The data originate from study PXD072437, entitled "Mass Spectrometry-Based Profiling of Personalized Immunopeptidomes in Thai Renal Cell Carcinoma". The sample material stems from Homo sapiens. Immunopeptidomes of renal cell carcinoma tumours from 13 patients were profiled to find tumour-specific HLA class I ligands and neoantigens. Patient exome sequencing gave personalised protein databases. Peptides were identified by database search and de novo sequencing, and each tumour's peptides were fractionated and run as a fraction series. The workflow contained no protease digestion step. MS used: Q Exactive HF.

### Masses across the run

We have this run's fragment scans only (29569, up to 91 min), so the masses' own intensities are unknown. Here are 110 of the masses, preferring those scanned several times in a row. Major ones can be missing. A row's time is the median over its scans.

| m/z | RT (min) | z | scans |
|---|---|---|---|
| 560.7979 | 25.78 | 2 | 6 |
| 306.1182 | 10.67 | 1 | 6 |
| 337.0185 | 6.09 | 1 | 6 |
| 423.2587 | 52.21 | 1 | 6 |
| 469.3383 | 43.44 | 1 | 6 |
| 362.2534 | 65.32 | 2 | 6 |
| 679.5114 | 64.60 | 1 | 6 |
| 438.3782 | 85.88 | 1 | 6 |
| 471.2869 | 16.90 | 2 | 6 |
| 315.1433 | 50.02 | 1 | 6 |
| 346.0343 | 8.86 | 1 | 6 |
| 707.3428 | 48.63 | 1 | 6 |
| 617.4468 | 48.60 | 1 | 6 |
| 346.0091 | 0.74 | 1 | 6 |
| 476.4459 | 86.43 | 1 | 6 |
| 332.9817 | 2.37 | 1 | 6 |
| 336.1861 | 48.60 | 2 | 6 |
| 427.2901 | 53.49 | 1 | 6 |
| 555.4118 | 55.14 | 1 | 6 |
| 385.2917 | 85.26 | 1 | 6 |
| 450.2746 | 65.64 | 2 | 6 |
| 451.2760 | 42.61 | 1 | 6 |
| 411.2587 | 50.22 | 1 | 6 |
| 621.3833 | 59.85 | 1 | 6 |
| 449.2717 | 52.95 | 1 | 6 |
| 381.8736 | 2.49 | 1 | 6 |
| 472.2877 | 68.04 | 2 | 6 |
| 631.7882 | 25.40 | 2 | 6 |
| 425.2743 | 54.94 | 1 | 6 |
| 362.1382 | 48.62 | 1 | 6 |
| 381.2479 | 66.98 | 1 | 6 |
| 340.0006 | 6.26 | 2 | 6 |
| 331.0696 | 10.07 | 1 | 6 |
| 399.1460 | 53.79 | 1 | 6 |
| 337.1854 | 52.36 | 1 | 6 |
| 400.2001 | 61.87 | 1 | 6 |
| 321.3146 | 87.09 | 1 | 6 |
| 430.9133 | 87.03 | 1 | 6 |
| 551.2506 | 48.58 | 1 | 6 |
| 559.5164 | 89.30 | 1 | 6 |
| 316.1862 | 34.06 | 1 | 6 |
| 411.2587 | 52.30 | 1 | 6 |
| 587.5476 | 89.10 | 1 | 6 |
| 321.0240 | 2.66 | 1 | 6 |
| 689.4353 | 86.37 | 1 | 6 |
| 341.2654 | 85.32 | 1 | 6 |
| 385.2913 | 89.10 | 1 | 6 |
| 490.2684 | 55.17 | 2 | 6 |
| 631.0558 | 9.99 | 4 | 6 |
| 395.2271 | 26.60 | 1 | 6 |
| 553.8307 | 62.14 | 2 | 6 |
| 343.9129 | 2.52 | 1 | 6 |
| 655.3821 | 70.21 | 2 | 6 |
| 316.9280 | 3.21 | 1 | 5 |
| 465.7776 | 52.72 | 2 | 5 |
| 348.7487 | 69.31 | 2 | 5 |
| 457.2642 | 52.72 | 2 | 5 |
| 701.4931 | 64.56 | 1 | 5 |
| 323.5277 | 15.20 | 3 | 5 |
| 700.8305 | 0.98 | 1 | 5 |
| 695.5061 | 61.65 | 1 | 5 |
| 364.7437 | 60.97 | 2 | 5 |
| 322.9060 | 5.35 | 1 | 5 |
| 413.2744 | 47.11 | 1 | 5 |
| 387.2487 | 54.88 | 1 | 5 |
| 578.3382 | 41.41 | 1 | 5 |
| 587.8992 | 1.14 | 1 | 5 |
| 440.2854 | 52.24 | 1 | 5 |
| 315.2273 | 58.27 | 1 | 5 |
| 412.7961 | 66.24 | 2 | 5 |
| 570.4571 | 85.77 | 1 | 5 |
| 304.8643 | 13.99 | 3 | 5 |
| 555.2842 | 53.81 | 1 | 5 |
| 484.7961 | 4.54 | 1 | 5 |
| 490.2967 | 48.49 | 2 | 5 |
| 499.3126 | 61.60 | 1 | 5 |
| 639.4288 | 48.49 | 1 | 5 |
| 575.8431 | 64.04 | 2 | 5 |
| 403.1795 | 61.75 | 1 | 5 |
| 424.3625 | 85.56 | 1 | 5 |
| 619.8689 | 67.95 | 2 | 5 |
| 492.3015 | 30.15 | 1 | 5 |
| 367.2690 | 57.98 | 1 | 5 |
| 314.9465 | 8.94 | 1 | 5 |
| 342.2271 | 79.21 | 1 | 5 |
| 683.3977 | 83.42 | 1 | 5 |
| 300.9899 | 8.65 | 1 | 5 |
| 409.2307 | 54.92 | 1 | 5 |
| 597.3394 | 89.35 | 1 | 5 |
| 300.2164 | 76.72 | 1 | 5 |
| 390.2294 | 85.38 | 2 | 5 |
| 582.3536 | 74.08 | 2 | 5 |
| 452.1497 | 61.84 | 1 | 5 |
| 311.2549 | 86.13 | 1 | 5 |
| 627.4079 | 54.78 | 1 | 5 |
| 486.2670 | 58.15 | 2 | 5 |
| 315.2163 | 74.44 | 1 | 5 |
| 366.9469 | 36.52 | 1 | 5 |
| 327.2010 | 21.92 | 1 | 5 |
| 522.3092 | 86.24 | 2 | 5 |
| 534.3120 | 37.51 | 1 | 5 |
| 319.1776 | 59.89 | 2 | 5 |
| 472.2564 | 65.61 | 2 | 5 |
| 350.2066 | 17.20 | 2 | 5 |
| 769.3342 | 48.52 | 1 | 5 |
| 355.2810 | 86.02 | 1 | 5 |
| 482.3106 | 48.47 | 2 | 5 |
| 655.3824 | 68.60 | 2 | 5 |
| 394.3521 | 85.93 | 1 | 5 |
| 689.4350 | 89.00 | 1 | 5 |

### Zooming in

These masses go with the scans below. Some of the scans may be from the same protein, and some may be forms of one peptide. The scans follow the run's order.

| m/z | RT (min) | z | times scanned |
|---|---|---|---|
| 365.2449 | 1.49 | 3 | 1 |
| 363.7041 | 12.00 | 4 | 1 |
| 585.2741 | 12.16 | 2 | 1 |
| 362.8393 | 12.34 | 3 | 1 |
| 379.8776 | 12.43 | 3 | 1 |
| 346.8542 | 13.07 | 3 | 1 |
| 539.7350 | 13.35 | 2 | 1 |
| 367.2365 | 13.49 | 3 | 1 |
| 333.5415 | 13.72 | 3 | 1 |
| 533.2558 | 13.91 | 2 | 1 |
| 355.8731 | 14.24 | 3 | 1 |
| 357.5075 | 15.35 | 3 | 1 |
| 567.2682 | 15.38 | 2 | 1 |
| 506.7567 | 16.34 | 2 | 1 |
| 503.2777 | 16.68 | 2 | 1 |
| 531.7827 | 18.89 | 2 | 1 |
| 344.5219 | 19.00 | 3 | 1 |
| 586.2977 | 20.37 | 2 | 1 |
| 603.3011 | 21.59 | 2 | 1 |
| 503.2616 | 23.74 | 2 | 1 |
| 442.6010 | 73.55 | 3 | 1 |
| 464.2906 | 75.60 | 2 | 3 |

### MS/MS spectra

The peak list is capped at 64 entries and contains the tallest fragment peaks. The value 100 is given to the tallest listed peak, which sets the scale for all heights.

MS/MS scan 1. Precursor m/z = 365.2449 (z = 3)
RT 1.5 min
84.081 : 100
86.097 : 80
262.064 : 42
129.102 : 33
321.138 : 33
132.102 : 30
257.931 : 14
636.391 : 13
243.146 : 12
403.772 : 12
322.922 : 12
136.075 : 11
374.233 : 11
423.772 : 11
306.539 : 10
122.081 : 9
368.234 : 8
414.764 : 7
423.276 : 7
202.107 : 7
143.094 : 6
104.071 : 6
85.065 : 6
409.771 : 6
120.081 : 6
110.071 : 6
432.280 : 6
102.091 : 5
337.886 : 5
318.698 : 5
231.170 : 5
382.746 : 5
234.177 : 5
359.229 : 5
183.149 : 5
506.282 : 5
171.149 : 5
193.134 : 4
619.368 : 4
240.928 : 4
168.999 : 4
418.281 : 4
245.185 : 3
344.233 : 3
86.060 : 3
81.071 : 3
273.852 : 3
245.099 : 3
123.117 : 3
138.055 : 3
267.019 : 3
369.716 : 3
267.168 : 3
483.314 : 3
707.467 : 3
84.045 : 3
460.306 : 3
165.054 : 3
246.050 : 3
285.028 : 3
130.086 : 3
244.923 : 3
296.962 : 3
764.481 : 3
Interpreted peaks:
132.10,y1
231.17,y2
483.31,y8(2+)
636.39,b5
318.70,b5(2+)
764.48,b6
382.75,b6(2+)
432.28,b7(2+)
368.23,b3-H2O
506.28,b4-NH3
619.37,b5-NH3
374.23,b6-NH3(2+)
423.28,b7-H2O(2+)
423.77,b7-NH3(2+)
84.08,immonium K-NH3
86.10,immonium L/I
110.07,immonium H
Candidates, best first:
* KTRHLKVVL | very high

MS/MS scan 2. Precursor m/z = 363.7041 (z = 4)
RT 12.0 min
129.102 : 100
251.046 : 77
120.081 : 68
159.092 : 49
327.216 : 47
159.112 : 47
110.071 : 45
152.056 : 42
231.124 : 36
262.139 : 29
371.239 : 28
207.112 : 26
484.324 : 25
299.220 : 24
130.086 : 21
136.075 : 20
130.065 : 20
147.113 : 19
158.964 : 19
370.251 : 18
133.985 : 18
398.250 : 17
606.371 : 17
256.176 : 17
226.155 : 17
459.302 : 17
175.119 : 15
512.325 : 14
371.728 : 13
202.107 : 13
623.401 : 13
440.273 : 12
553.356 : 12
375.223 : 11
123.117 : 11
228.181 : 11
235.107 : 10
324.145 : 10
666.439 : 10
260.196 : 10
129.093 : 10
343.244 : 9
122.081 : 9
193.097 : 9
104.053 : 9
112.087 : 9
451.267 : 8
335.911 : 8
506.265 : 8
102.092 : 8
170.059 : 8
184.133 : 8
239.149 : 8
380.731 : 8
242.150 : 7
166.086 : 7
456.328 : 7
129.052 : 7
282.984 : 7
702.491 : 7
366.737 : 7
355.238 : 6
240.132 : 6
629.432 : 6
Interpreted peaks:
147.11,y1
262.14,y2
375.22,y3
506.27,y4
256.18,b2
327.22,b3
398.25,b4
623.40,b6
380.73,b7(2+)
129.10,y1-H2O
130.09,y1-NH3
239.15,b2-NH3
120.08,b2-NH3(2+)
606.37,b6-NH3
371.73,b7-H2O(2+)
228.18,a2
299.22,a3
240.13,AAP internal
242.15,VAA internal
104.05,immonium M
110.07,immonium H
112.09,immonium R-NH3
159.09,immonium W
Candidates, best first:
* RVAAPKHWMLDK | very high

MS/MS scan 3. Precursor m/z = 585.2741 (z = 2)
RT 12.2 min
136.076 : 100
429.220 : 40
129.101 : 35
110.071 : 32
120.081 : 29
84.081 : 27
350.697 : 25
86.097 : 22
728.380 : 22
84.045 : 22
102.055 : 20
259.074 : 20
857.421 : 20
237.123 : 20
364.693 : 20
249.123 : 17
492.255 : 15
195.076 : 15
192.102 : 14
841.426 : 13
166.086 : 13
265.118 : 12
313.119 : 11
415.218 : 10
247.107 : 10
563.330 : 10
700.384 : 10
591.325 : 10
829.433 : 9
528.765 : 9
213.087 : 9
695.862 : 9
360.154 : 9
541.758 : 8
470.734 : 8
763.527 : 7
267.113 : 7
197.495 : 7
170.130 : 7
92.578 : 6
Interpreted peaks:
166.09,y1
313.12,y2
265.12,b2
492.26,b4
591.33,b5
728.38,b6
364.69,b6(2+)
857.42,b7
429.22,b7(2+)
249.12,y2-CH4SO
841.43,y7-CH4SO
247.11,b2-H2O
237.12,a2
563.33,a5
700.38,a6
829.43,a7
84.05,immonium E-H2O
102.06,immonium E
110.07,immonium H
120.08,immonium F
136.08,immonium Y
Candidates, best first:
* YTARVHEM(+15.99)F | very high

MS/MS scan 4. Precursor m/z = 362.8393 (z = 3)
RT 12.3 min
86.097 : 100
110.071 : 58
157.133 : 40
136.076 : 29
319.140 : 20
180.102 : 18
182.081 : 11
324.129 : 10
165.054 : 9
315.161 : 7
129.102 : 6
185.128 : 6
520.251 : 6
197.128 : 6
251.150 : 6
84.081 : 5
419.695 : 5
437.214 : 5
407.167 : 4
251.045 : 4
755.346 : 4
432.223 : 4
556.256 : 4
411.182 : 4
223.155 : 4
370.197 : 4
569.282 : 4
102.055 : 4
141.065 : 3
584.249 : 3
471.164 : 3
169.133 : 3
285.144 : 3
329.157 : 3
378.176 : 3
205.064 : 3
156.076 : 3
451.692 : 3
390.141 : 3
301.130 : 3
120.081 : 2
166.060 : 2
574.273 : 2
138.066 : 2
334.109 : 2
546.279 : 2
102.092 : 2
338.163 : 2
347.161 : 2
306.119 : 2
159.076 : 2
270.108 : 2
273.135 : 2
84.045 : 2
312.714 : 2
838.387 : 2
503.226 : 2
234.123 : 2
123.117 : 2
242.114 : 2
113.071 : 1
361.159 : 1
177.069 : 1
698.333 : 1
Interpreted peaks:
182.08,y1
319.14,y2
432.22,y3
569.28,y4
285.14,y4(2+)
755.35,y6
378.18,y6(2+)
451.69,y7(2+)
185.13,b2
301.13,y2-H2O
838.39,y7-CH4SO
419.70,y7-CH4SO(2+)
157.13,a2
177.07,M(+15.99)G-CO internal
205.06,M(+15.99)G internal
223.16,HI-CO internal
251.15,HI internal
306.12,GEH-H2O internal
324.13,GEH internal
437.21,GEHI internal
471.16,M(+15.99)GEH internal
84.05,immonium E-H2O
86.10,immonium L/I
102.06,immonium E
110.07,immonium H
136.08,immonium Y
Candidates, best first:
* ALM(+15.99)GEHIHY | very high

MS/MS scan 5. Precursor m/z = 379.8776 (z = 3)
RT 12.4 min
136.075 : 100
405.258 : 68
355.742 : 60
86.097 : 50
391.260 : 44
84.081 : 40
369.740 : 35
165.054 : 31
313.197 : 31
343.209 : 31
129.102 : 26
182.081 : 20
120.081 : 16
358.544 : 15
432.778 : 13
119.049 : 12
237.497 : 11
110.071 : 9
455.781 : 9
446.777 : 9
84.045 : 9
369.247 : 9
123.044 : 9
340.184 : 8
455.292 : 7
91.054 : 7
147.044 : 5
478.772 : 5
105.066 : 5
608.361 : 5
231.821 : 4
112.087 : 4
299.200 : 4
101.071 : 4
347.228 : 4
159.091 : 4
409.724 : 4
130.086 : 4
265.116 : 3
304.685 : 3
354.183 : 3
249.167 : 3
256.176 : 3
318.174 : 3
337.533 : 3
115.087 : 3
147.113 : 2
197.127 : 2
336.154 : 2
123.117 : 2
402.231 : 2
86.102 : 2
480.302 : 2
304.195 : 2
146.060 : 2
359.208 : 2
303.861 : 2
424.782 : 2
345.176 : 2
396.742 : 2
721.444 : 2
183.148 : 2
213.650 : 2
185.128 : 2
Interpreted peaks:
182.08,y1
213.65,b3(2+)
249.17,b4(2+)
313.20,b5(2+)
369.74,b6(2+)
405.26,b7(2+)
478.77,b8(2+)
265.12,y2-CH4SO
336.15,y3-CH4SO
480.30,b4-NH3
608.36,b5-NH3
304.20,b5-H2O(2+)
304.69,b5-NH3(2+)
721.44,b6-NH3
396.74,b7-NH3(2+)
358.54,prec-CH4SO(3+)
185.13,IA internal
84.05,immonium Q-NH3
86.10,immonium L/I
101.07,immonium Q
112.09,immonium R-NH3
136.08,immonium Y
Candidates, best first:
* RLRAQIAM(+15.99)Y | very high

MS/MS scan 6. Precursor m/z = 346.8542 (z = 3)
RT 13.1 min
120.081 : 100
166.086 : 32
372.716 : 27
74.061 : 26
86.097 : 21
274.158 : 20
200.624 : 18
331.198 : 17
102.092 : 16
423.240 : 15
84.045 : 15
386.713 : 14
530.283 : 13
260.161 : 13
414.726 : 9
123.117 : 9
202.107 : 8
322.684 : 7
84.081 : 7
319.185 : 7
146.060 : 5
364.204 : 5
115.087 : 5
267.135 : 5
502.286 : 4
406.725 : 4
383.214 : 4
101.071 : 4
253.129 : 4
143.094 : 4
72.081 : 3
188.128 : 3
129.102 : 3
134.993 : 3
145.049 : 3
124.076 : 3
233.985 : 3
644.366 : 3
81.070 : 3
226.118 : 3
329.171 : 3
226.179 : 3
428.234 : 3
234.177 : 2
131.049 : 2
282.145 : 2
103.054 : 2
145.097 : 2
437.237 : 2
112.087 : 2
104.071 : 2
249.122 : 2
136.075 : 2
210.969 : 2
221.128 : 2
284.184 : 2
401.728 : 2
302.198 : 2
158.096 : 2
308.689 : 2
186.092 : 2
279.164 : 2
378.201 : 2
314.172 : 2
Interpreted peaks:
166.09,y1
267.14,y2
200.62,b3(2+)
274.16,b4(2+)
644.37,b5
322.68,b5(2+)
386.71,b6(2+)
437.24,b7(2+)
249.12,y2-H2O
383.21,b3-NH3
530.28,b4-NH3
314.17,b5-NH3(2+)
378.20,b6-NH3(2+)
428.23,b7-H2O(2+)
226.12,PQ internal
74.06,immonium T
84.05,immonium Q-NH3
101.07,immonium Q
112.09,immonium R-NH3
120.08,immonium F
Candidates, best first:
* RSRFPQTF | very high

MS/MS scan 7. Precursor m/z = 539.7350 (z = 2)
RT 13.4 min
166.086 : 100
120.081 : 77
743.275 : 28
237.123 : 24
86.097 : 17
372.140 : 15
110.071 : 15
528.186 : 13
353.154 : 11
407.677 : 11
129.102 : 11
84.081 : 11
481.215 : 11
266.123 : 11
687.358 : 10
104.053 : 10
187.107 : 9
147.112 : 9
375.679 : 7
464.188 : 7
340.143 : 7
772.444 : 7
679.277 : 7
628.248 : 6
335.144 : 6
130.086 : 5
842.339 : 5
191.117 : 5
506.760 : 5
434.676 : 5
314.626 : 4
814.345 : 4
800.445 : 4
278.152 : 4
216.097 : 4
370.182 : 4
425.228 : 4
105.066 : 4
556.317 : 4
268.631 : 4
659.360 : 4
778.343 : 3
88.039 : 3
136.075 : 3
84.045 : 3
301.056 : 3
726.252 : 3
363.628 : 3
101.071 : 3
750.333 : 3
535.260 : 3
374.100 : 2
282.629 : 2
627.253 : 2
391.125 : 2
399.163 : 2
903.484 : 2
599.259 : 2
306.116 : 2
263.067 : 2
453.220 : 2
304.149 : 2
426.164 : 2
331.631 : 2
Interpreted peaks:
166.09,y1
237.12,y2
216.10,b2
353.15,b3
481.22,b4
628.25,b5
314.63,b5(2+)
743.28,b6
372.14,b6(2+)
842.34,b7
335.14,b3-H2O
464.19,b4-NH3
306.12,b5-NH3(2+)
679.28,b6-CH4SO
726.25,b6-NH3
363.63,b6-NH3(2+)
778.34,b7-CH4SO
453.22,a4
814.35,a7
263.07,M(+15.99)D internal
266.12,QH internal
391.13,QM(+15.99)D internal
528.19,HQM(+15.99)D internal
84.05,immonium Q-NH3
88.04,immonium D
101.07,immonium Q
104.05,immonium M
110.07,immonium H
120.08,immonium F
Candidates, best first:
* SQHQM(+15.99)DVAF | very high

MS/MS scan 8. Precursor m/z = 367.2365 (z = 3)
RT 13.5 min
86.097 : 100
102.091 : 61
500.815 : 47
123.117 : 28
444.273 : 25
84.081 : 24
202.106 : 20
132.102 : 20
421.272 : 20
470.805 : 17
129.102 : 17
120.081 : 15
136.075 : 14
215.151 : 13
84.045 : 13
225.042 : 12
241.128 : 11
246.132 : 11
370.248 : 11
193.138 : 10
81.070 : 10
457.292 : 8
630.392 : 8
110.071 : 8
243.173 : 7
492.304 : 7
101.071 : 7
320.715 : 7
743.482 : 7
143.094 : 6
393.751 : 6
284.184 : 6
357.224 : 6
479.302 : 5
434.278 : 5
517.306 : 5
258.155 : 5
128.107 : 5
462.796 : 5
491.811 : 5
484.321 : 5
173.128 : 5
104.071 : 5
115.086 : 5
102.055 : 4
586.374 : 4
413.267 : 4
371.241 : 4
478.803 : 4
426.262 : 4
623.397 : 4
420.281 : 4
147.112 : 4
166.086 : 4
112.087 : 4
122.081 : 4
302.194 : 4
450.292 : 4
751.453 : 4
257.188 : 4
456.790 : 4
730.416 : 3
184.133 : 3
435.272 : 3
Interpreted peaks:
132.10,y1
517.31,y4
630.39,y5
743.48,y6
450.29,y7(2+)
500.82,y8(2+)
357.22,b3
370.25,b6(2+)
434.28,b7(2+)
491.81,y8-H2O(2+)
492.30,y8-NH3(2+)
173.13,a2
371.24,TRI internal
484.32,TRIL internal
84.05,immonium Q-NH3
86.10,immonium L/I
101.07,immonium Q
112.09,immonium R-NH3
Candidates, best first:
* VTRILRQTL | very high

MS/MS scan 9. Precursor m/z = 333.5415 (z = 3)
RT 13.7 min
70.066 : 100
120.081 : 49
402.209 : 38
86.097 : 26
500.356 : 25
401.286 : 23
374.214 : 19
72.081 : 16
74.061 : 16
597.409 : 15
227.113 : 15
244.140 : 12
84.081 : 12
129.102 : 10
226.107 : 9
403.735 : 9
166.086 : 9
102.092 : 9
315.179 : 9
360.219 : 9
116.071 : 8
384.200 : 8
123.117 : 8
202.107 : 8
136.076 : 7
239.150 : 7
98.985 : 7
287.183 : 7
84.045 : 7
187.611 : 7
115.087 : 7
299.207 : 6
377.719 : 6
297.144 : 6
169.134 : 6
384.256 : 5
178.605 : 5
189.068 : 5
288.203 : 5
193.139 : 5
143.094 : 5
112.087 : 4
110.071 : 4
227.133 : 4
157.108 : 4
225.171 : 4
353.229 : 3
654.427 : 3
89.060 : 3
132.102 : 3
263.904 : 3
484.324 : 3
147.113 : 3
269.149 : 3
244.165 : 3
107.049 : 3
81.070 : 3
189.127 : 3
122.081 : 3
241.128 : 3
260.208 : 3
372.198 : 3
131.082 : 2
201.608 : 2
Interpreted peaks:
132.10,y1
401.29,y3
500.36,y4
597.41,y5
299.21,y5(2+)
244.14,b2
315.18,b3
402.21,b4
201.61,b4(2+)
377.72,b7(2+)
384.26,y3-NH3
227.11,b2-NH3
384.20,b4-H2O
241.13,b5-H2O(2+)
287.18,a3
374.21,a4
353.23,PVR internal
70.07,immonium P
72.08,immonium V
86.10,immonium L/I
112.09,immonium R-NH3
Candidates, best first:
* SRASPVRLL | very high

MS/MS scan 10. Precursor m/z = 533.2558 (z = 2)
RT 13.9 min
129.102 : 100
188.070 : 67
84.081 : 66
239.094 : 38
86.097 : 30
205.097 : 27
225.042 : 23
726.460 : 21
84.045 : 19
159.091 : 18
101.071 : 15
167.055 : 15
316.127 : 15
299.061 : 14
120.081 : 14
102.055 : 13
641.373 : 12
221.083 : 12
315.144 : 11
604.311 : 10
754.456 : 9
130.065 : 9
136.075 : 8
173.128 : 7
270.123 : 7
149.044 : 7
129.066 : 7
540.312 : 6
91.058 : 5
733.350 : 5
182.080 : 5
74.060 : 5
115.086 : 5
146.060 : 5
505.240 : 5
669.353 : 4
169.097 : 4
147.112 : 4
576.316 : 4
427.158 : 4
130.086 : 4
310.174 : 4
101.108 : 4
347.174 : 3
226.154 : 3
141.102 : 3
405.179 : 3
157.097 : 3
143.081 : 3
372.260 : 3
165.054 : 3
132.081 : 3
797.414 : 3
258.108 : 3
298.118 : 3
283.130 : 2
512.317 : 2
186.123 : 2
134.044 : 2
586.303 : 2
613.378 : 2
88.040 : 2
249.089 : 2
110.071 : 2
Interpreted peaks:
205.10,y1
347.17,b3
505.24,b5
604.31,b6
733.35,b7
315.14,y2-H2O
316.13,y2-NH3
540.31,b6-CH4SO
586.30,b6-H2O
669.35,b7-CH4SO
797.41,b8-CH4SO
101.11,a1
576.32,a6
74.06,immonium T
84.05,immonium E-H2O
84.08,immonium K-NH3
101.07,immonium Q
102.06,immonium E
159.09,immonium W
Candidates, best first:
* KAM(+15.99)TGVEQW | high

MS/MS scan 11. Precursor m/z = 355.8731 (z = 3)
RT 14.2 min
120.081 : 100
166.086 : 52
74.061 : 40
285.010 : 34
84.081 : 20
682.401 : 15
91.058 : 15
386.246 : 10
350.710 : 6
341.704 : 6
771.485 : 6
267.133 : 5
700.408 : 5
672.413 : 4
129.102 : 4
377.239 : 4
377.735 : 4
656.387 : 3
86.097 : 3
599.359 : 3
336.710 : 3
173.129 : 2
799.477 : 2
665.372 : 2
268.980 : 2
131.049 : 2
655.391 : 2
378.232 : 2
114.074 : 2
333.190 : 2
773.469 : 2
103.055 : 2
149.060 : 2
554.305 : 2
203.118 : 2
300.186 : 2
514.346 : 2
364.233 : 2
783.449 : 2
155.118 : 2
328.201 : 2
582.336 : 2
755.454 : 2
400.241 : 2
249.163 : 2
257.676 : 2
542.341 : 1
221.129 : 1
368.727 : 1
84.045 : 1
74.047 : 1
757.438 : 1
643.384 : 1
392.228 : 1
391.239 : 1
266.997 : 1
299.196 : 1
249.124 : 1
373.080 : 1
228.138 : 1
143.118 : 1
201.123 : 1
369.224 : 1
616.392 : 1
Interpreted peaks:
166.09,y1
267.13,y2
542.34,b5
599.36,b6
300.19,b6(2+)
700.41,b7
350.71,b7(2+)
799.48,b8
400.24,b8(2+)
249.12,y2-H2O
582.34,b6-NH3
682.40,b7-H2O
341.70,b7-H2O(2+)
391.24,b8-H2O(2+)
514.35,a5
672.41,a7
771.49,a8
173.13,TV-CO internal
201.12,TV internal
74.06,immonium T
84.08,immonium K-NH3
86.10,immonium L/I
120.08,immonium F
Candidates, best first:
* KSRGIGTVTF | very high

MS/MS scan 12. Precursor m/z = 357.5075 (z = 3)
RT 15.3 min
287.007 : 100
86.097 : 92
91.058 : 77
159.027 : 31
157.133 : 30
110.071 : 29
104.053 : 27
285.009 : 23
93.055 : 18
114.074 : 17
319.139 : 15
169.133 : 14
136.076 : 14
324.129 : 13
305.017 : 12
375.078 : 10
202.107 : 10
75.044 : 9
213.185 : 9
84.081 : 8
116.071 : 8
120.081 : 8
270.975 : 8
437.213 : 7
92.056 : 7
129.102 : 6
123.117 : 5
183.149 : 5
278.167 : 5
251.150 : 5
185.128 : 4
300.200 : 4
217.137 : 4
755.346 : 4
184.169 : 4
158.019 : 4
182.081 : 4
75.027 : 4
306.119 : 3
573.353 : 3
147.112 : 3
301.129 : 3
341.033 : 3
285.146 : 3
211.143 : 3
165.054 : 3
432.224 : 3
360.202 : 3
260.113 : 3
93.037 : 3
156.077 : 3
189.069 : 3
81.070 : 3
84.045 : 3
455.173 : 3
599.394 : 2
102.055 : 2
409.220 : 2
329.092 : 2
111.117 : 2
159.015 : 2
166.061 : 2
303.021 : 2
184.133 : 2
Compared with scan 4, the neutral mass is about 16.00 Da lighter. The peaks in common include that scan's b2, y1, y2, y3, y4(2+) and y6.
Interpreted peaks:
182.08,y1
319.14,y2
432.22,y3
285.15,y4(2+)
755.35,y6
185.13,b2
301.13,y2-H2O
157.13,a2
306.12,GEH-H2O internal
324.13,GEH internal
437.21,GEHI internal
455.17,MGEH internal
84.05,immonium E-H2O
86.10,immonium L/I
102.06,immonium E
104.05,immonium M
110.07,immonium H
136.08,immonium Y
Candidates, best first:
* ALMGEHIHY | very high

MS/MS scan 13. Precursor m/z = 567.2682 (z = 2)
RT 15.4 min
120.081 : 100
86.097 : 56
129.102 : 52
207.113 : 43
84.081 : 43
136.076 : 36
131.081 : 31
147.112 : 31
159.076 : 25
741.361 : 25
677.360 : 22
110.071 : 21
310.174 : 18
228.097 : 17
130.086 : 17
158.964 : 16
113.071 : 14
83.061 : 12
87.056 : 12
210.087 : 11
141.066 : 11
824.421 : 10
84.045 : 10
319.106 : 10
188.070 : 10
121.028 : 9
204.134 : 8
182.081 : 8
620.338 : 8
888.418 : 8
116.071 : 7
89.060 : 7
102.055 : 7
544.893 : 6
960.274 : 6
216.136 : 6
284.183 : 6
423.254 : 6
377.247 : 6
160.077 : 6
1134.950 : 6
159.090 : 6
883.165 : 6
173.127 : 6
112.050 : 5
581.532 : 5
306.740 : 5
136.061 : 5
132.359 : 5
Interpreted peaks:
147.11,y1
310.17,y2
423.25,y3
741.36,y6
888.42,y7
159.08,b2
129.10,y1-H2O
130.09,y1-NH3
620.34,y5-CH4SO
677.36,y6-CH4SO
824.42,y7-CH4SO
141.07,b2-H2O
228.10,b3-H2O
131.08,a2
319.11,GNM(+15.99) internal
84.08,immonium K-NH3
86.10,immonium L/I
87.06,immonium N
120.08,immonium F
136.08,immonium Y
Candidates, best first:
* ASSFGNM(+15.99)IYK | very high

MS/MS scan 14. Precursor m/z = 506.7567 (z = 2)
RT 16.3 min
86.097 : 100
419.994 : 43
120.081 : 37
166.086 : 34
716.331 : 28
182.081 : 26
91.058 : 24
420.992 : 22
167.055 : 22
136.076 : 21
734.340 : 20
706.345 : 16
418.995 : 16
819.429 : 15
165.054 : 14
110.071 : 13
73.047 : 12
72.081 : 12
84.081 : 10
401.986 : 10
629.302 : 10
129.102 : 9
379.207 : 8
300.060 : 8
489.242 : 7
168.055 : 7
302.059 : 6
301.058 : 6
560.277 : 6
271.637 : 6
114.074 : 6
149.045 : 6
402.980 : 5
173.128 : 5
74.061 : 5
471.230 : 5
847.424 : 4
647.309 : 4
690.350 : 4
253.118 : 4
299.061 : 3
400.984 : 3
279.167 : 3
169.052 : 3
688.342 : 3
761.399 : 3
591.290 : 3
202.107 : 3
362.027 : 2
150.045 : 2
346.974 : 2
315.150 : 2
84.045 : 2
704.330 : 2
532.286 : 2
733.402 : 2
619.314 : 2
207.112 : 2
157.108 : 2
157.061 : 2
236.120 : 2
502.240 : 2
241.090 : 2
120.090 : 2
Interpreted peaks:
166.09,y1
279.17,y2
489.24,b5
560.28,b6
647.31,b7
734.34,b8
847.42,b9
471.23,b5-H2O
236.12,b5-H2O(2+)
271.64,b6-H2O(2+)
629.30,b7-H2O
315.15,b7-H2O(2+)
716.33,b8-H2O
532.29,a6
619.31,a7
706.35,a8
819.43,a9
86.10,immonium L/I
120.08,immonium F
Candidates, best first:
* RSASSASSLF | high

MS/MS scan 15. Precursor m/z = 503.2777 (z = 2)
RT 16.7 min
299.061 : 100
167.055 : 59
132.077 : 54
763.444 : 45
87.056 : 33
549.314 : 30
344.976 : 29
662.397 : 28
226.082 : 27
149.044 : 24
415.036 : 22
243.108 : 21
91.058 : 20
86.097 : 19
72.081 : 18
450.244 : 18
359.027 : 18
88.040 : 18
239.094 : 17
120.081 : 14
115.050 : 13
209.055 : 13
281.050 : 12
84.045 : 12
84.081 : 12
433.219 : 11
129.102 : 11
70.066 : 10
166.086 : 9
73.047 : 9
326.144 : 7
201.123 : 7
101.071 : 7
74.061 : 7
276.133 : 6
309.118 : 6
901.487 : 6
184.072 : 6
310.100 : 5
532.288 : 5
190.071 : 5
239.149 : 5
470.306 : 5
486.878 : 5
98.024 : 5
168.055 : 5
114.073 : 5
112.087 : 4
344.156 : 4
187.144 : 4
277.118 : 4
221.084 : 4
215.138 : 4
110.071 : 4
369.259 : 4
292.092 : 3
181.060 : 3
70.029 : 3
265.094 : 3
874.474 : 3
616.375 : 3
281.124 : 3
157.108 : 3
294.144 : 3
Interpreted peaks:
166.09,y1
294.14,y2
450.24,y3
549.31,y4
662.40,y5
763.44,y6
243.11,b2
344.16,b3
276.13,y2-H2O
277.12,y2-NH3
433.22,y3-NH3
532.29,y4-NH3
874.47,y7-NH3
226.08,b2-NH3
326.14,b3-H2O
87.06,a1
369.26,LVR internal
470.31,TLVR internal
72.08,immonium V
74.06,immonium T
84.05,immonium Q-NH3
86.10,immonium L/I
101.07,immonium Q
112.09,immonium R-NH3
120.08,immonium F
Candidates, best first:
* NQTLVRQF | very high

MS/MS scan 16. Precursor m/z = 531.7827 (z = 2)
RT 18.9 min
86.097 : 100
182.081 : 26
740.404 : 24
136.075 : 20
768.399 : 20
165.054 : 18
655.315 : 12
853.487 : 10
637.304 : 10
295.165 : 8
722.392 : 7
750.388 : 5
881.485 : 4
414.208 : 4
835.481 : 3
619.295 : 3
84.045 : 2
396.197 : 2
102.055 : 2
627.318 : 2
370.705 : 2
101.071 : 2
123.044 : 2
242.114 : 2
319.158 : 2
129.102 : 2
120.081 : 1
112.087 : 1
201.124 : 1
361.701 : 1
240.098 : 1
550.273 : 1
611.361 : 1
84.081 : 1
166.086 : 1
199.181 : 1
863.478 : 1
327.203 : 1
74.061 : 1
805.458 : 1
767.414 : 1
Interpreted peaks:
182.08,y1
295.17,y2
805.46,y7
414.21,b3
655.32,b6
768.40,b7
881.49,b8
240.10,b2-H2O
396.20,b3-H2O
550.27,b5-H2O
637.30,b6-H2O
319.16,b6-H2O(2+)
750.39,b7-H2O
863.48,b8-H2O
102.06,a1
627.32,a6
740.40,a7
853.49,a8
201.12,SI internal
242.11,PGS internal
84.05,immonium E-H2O
86.10,immonium L/I
101.07,immonium Q
112.09,immonium R-NH3
136.08,immonium Y
Candidates, best first:
* EQRPGSILY | very high

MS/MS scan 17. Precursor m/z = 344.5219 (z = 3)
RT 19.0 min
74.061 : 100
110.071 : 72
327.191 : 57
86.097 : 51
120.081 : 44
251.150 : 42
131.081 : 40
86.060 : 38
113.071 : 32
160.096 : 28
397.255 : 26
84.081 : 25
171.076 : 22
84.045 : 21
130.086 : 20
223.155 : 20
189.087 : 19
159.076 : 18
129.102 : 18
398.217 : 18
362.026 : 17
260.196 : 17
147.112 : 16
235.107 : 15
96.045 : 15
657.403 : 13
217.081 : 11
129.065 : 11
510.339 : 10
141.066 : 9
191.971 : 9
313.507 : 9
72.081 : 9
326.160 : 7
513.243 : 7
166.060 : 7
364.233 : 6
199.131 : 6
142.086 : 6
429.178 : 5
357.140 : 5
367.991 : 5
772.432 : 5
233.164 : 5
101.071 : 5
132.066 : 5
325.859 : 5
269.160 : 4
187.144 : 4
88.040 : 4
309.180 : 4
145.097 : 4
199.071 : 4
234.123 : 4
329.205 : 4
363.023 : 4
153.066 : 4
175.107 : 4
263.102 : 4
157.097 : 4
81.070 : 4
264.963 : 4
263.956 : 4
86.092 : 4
Interpreted peaks:
147.11,y1
74.06,y1(2+)
260.20,y2
397.26,y3
199.13,y3(2+)
510.34,y4
657.40,y5
329.21,y5(2+)
772.43,y6
159.08,b2
129.10,y1-H2O
130.09,y1-NH3
141.07,b2-H2O
357.14,b4-H2O
131.08,a2
189.09,TD-CO internal
199.07,TD-H2O internal
217.08,TD internal
223.16,IH-CO internal
235.11,DF-CO internal
251.15,IH internal
263.10,DF internal
364.23,IHL internal
398.22,FIH internal
513.24,DFIH internal
84.08,immonium K-NH3
86.10,immonium L/I
88.04,immonium D
110.07,immonium H
120.08,immonium F
Candidates, best first:
* GTTDFIHLK | very high

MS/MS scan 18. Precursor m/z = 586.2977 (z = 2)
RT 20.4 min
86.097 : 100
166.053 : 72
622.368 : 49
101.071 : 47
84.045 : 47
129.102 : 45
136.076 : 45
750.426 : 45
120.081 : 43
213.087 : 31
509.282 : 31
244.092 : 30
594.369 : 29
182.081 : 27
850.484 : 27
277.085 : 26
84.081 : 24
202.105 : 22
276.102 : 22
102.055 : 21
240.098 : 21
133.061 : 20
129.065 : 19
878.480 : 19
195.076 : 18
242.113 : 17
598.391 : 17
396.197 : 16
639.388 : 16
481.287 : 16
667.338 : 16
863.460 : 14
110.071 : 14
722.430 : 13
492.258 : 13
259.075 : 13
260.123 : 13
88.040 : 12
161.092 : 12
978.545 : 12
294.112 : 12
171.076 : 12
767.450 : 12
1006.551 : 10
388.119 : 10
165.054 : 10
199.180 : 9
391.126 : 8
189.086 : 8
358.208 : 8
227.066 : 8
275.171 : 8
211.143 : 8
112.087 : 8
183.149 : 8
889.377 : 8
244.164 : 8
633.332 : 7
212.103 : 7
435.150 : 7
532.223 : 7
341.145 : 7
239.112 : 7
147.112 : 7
Interpreted peaks:
166.05,y1
294.11,y2
240.10,b2
396.20,b3
509.28,b4
622.37,b5
750.43,b6
878.48,b7
1006.55,b8
102.06,y1-CH4SO
276.10,y2-H2O
277.09,y2-NH3
492.26,b4-NH3
84.05,a1
212.10,a2
481.29,a4
594.37,a5
722.43,a6
850.48,a7
978.55,a8
86.10,immonium L/I
101.07,immonium Q
112.09,immonium R-NH3
Candidates, best first:
* (-17.03)-QQRLLQQQM(+15.99) | very high

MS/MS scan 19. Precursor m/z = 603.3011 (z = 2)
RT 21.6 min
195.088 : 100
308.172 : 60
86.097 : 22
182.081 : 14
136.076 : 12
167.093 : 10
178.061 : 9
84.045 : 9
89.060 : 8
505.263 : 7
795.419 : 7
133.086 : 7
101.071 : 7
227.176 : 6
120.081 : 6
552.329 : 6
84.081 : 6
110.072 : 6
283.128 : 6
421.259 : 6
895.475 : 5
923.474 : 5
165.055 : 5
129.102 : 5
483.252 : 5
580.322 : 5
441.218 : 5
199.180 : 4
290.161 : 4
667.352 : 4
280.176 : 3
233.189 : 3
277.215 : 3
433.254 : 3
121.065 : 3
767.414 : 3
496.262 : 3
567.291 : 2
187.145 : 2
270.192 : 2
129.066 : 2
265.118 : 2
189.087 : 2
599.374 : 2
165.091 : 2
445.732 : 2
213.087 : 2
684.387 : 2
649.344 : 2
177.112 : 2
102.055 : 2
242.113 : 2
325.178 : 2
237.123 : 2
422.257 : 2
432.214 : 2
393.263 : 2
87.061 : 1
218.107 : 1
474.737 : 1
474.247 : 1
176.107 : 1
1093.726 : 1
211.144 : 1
Interpreted peaks:
182.08,y1
283.13,y2
270.19,b2
433.25,b3
580.32,b4
667.35,b5
795.42,b6
923.47,b7
265.12,y2-H2O
649.34,b5-H2O
325.18,b5-H2O(2+)
552.33,a4
767.41,a6
895.48,a7
84.05,immonium Q-NH3
86.10,immonium L/I
101.07,immonium Q
120.08,immonium F
136.08,immonium Y
Candidates, best first:
* RLYFSQQTY | very high

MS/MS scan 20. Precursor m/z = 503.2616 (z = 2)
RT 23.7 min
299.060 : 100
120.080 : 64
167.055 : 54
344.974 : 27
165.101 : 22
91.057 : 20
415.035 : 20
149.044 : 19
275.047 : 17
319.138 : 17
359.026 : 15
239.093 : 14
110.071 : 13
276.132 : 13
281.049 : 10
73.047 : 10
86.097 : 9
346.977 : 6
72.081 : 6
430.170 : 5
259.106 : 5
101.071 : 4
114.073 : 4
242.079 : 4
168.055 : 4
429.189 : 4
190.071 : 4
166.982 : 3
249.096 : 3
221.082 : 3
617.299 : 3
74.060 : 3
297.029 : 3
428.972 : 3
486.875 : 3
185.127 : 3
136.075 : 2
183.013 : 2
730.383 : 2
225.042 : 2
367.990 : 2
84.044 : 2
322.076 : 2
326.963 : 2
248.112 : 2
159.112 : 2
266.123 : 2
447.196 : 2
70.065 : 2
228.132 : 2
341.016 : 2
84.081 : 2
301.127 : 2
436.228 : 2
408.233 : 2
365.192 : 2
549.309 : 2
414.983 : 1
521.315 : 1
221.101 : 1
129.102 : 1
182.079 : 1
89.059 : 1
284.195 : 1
Interpreted peaks:
182.08,y1
319.14,y2
447.20,y3
617.30,y5
730.38,y6
276.13,b2
301.13,y2-H2O
430.17,y3-NH3
259.11,b2-NH3
284.20,IAV internal
365.19,VQH internal
436.23,AVQH internal
72.08,immonium V
84.04,immonium Q-NH3
86.10,immonium L/I
101.07,immonium Q
110.07,immonium H
120.08,immonium F
136.08,immonium Y
Candidates, best first:
* FQIAVQHY | very high

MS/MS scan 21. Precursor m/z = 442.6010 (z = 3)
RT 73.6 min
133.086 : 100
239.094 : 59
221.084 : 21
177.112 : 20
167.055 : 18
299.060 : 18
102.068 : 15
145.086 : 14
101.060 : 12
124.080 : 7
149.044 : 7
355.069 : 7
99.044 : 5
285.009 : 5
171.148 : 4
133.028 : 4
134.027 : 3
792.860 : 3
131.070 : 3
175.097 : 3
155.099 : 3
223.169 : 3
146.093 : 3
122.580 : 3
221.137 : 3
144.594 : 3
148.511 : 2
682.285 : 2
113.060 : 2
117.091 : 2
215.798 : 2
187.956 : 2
Interpreted peaks: no ion series assigned
Candidates, best first: unknown

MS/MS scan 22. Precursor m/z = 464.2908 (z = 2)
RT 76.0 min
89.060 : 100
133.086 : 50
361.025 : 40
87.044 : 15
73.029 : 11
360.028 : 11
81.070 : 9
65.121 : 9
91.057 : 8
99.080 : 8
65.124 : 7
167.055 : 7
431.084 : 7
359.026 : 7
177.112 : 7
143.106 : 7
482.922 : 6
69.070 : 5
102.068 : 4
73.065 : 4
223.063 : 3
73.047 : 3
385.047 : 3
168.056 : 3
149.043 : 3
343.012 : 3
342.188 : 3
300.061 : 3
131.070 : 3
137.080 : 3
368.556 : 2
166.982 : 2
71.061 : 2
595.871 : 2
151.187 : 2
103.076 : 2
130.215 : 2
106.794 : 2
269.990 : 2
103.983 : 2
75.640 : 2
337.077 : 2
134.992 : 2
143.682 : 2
Interpreted peaks: no ion series assigned
Candidates, best first: unknown

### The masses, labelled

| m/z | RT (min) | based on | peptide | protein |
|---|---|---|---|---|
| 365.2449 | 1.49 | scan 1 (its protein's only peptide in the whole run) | KTRHLKVVL | HABP2 (rests on one peptide) |
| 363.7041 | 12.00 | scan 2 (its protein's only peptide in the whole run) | RVAAPKHWMLDK | RPS4X (or a close relative) (rests on one peptide) |
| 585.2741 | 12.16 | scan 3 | YTARVHEM(+15.99)F | ABCD1 |
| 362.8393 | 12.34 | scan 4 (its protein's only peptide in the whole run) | ALM(+15.99)GEHIHY | CITED2 (rests on one peptide) |
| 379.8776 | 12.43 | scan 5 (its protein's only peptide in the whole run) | RLRAQIAM(+15.99)Y | KIFC3 (rests on one peptide) |
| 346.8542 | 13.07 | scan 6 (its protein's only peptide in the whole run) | RSRFPQTF | MAGED1 (rests on one peptide) |
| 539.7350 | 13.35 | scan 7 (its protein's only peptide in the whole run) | SQHQM(+15.99)DVAF | PDXDC1 (or a close relative) (rests on one peptide) |
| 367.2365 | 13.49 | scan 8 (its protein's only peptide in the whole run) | VTRILRQTL | PSMB10 (rests on one peptide) |
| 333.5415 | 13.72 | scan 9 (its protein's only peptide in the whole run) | SRASPVRLL | SLC39A3 (rests on one peptide) |
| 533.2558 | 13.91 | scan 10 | KAM(+15.99)TGVEQW | CCT3 |
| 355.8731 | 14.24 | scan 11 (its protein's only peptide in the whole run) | KSRGIGTVTF | HNRNPM (rests on one peptide) |
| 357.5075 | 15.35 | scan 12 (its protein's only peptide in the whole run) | ALMGEHIHY | CITED2 (rests on one peptide) |
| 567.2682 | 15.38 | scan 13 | ASSFGNM(+15.99)IYK | PANK3 |
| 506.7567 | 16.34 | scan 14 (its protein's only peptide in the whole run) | RSASSASSLF | PUM1 (rests on one peptide) |
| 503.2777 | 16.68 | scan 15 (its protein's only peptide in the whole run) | NQTLVRQF | TLE1 (or a close relative) (rests on one peptide) |
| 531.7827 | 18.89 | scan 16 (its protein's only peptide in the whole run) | EQRPGSILY | FRY (rests on one peptide) |
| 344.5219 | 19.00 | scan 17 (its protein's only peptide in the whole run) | GTTDFIHLK | JMJD1C (rests on one peptide) |
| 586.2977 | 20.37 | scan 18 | (-17.03)-QQRLLQQQM(+15.99) | EP300 |
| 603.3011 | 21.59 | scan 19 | RLYFSQQTY | ABCD1 |
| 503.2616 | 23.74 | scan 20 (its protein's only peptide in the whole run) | FQIAVQHY | RMC1 (rests on one peptide) |
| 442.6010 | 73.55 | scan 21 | not assigned | - |
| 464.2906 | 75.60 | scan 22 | probably a PEG-type polymer or detergent, in a series 44.026 Da apart in neutral mass | - |

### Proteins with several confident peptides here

- Scans 3 and 19: 2 peptides of ATP-binding cassette sub-family D member 1 (ABCD1, P33897). These scans cover residues 172-180 and 415-423 of its 745 residues.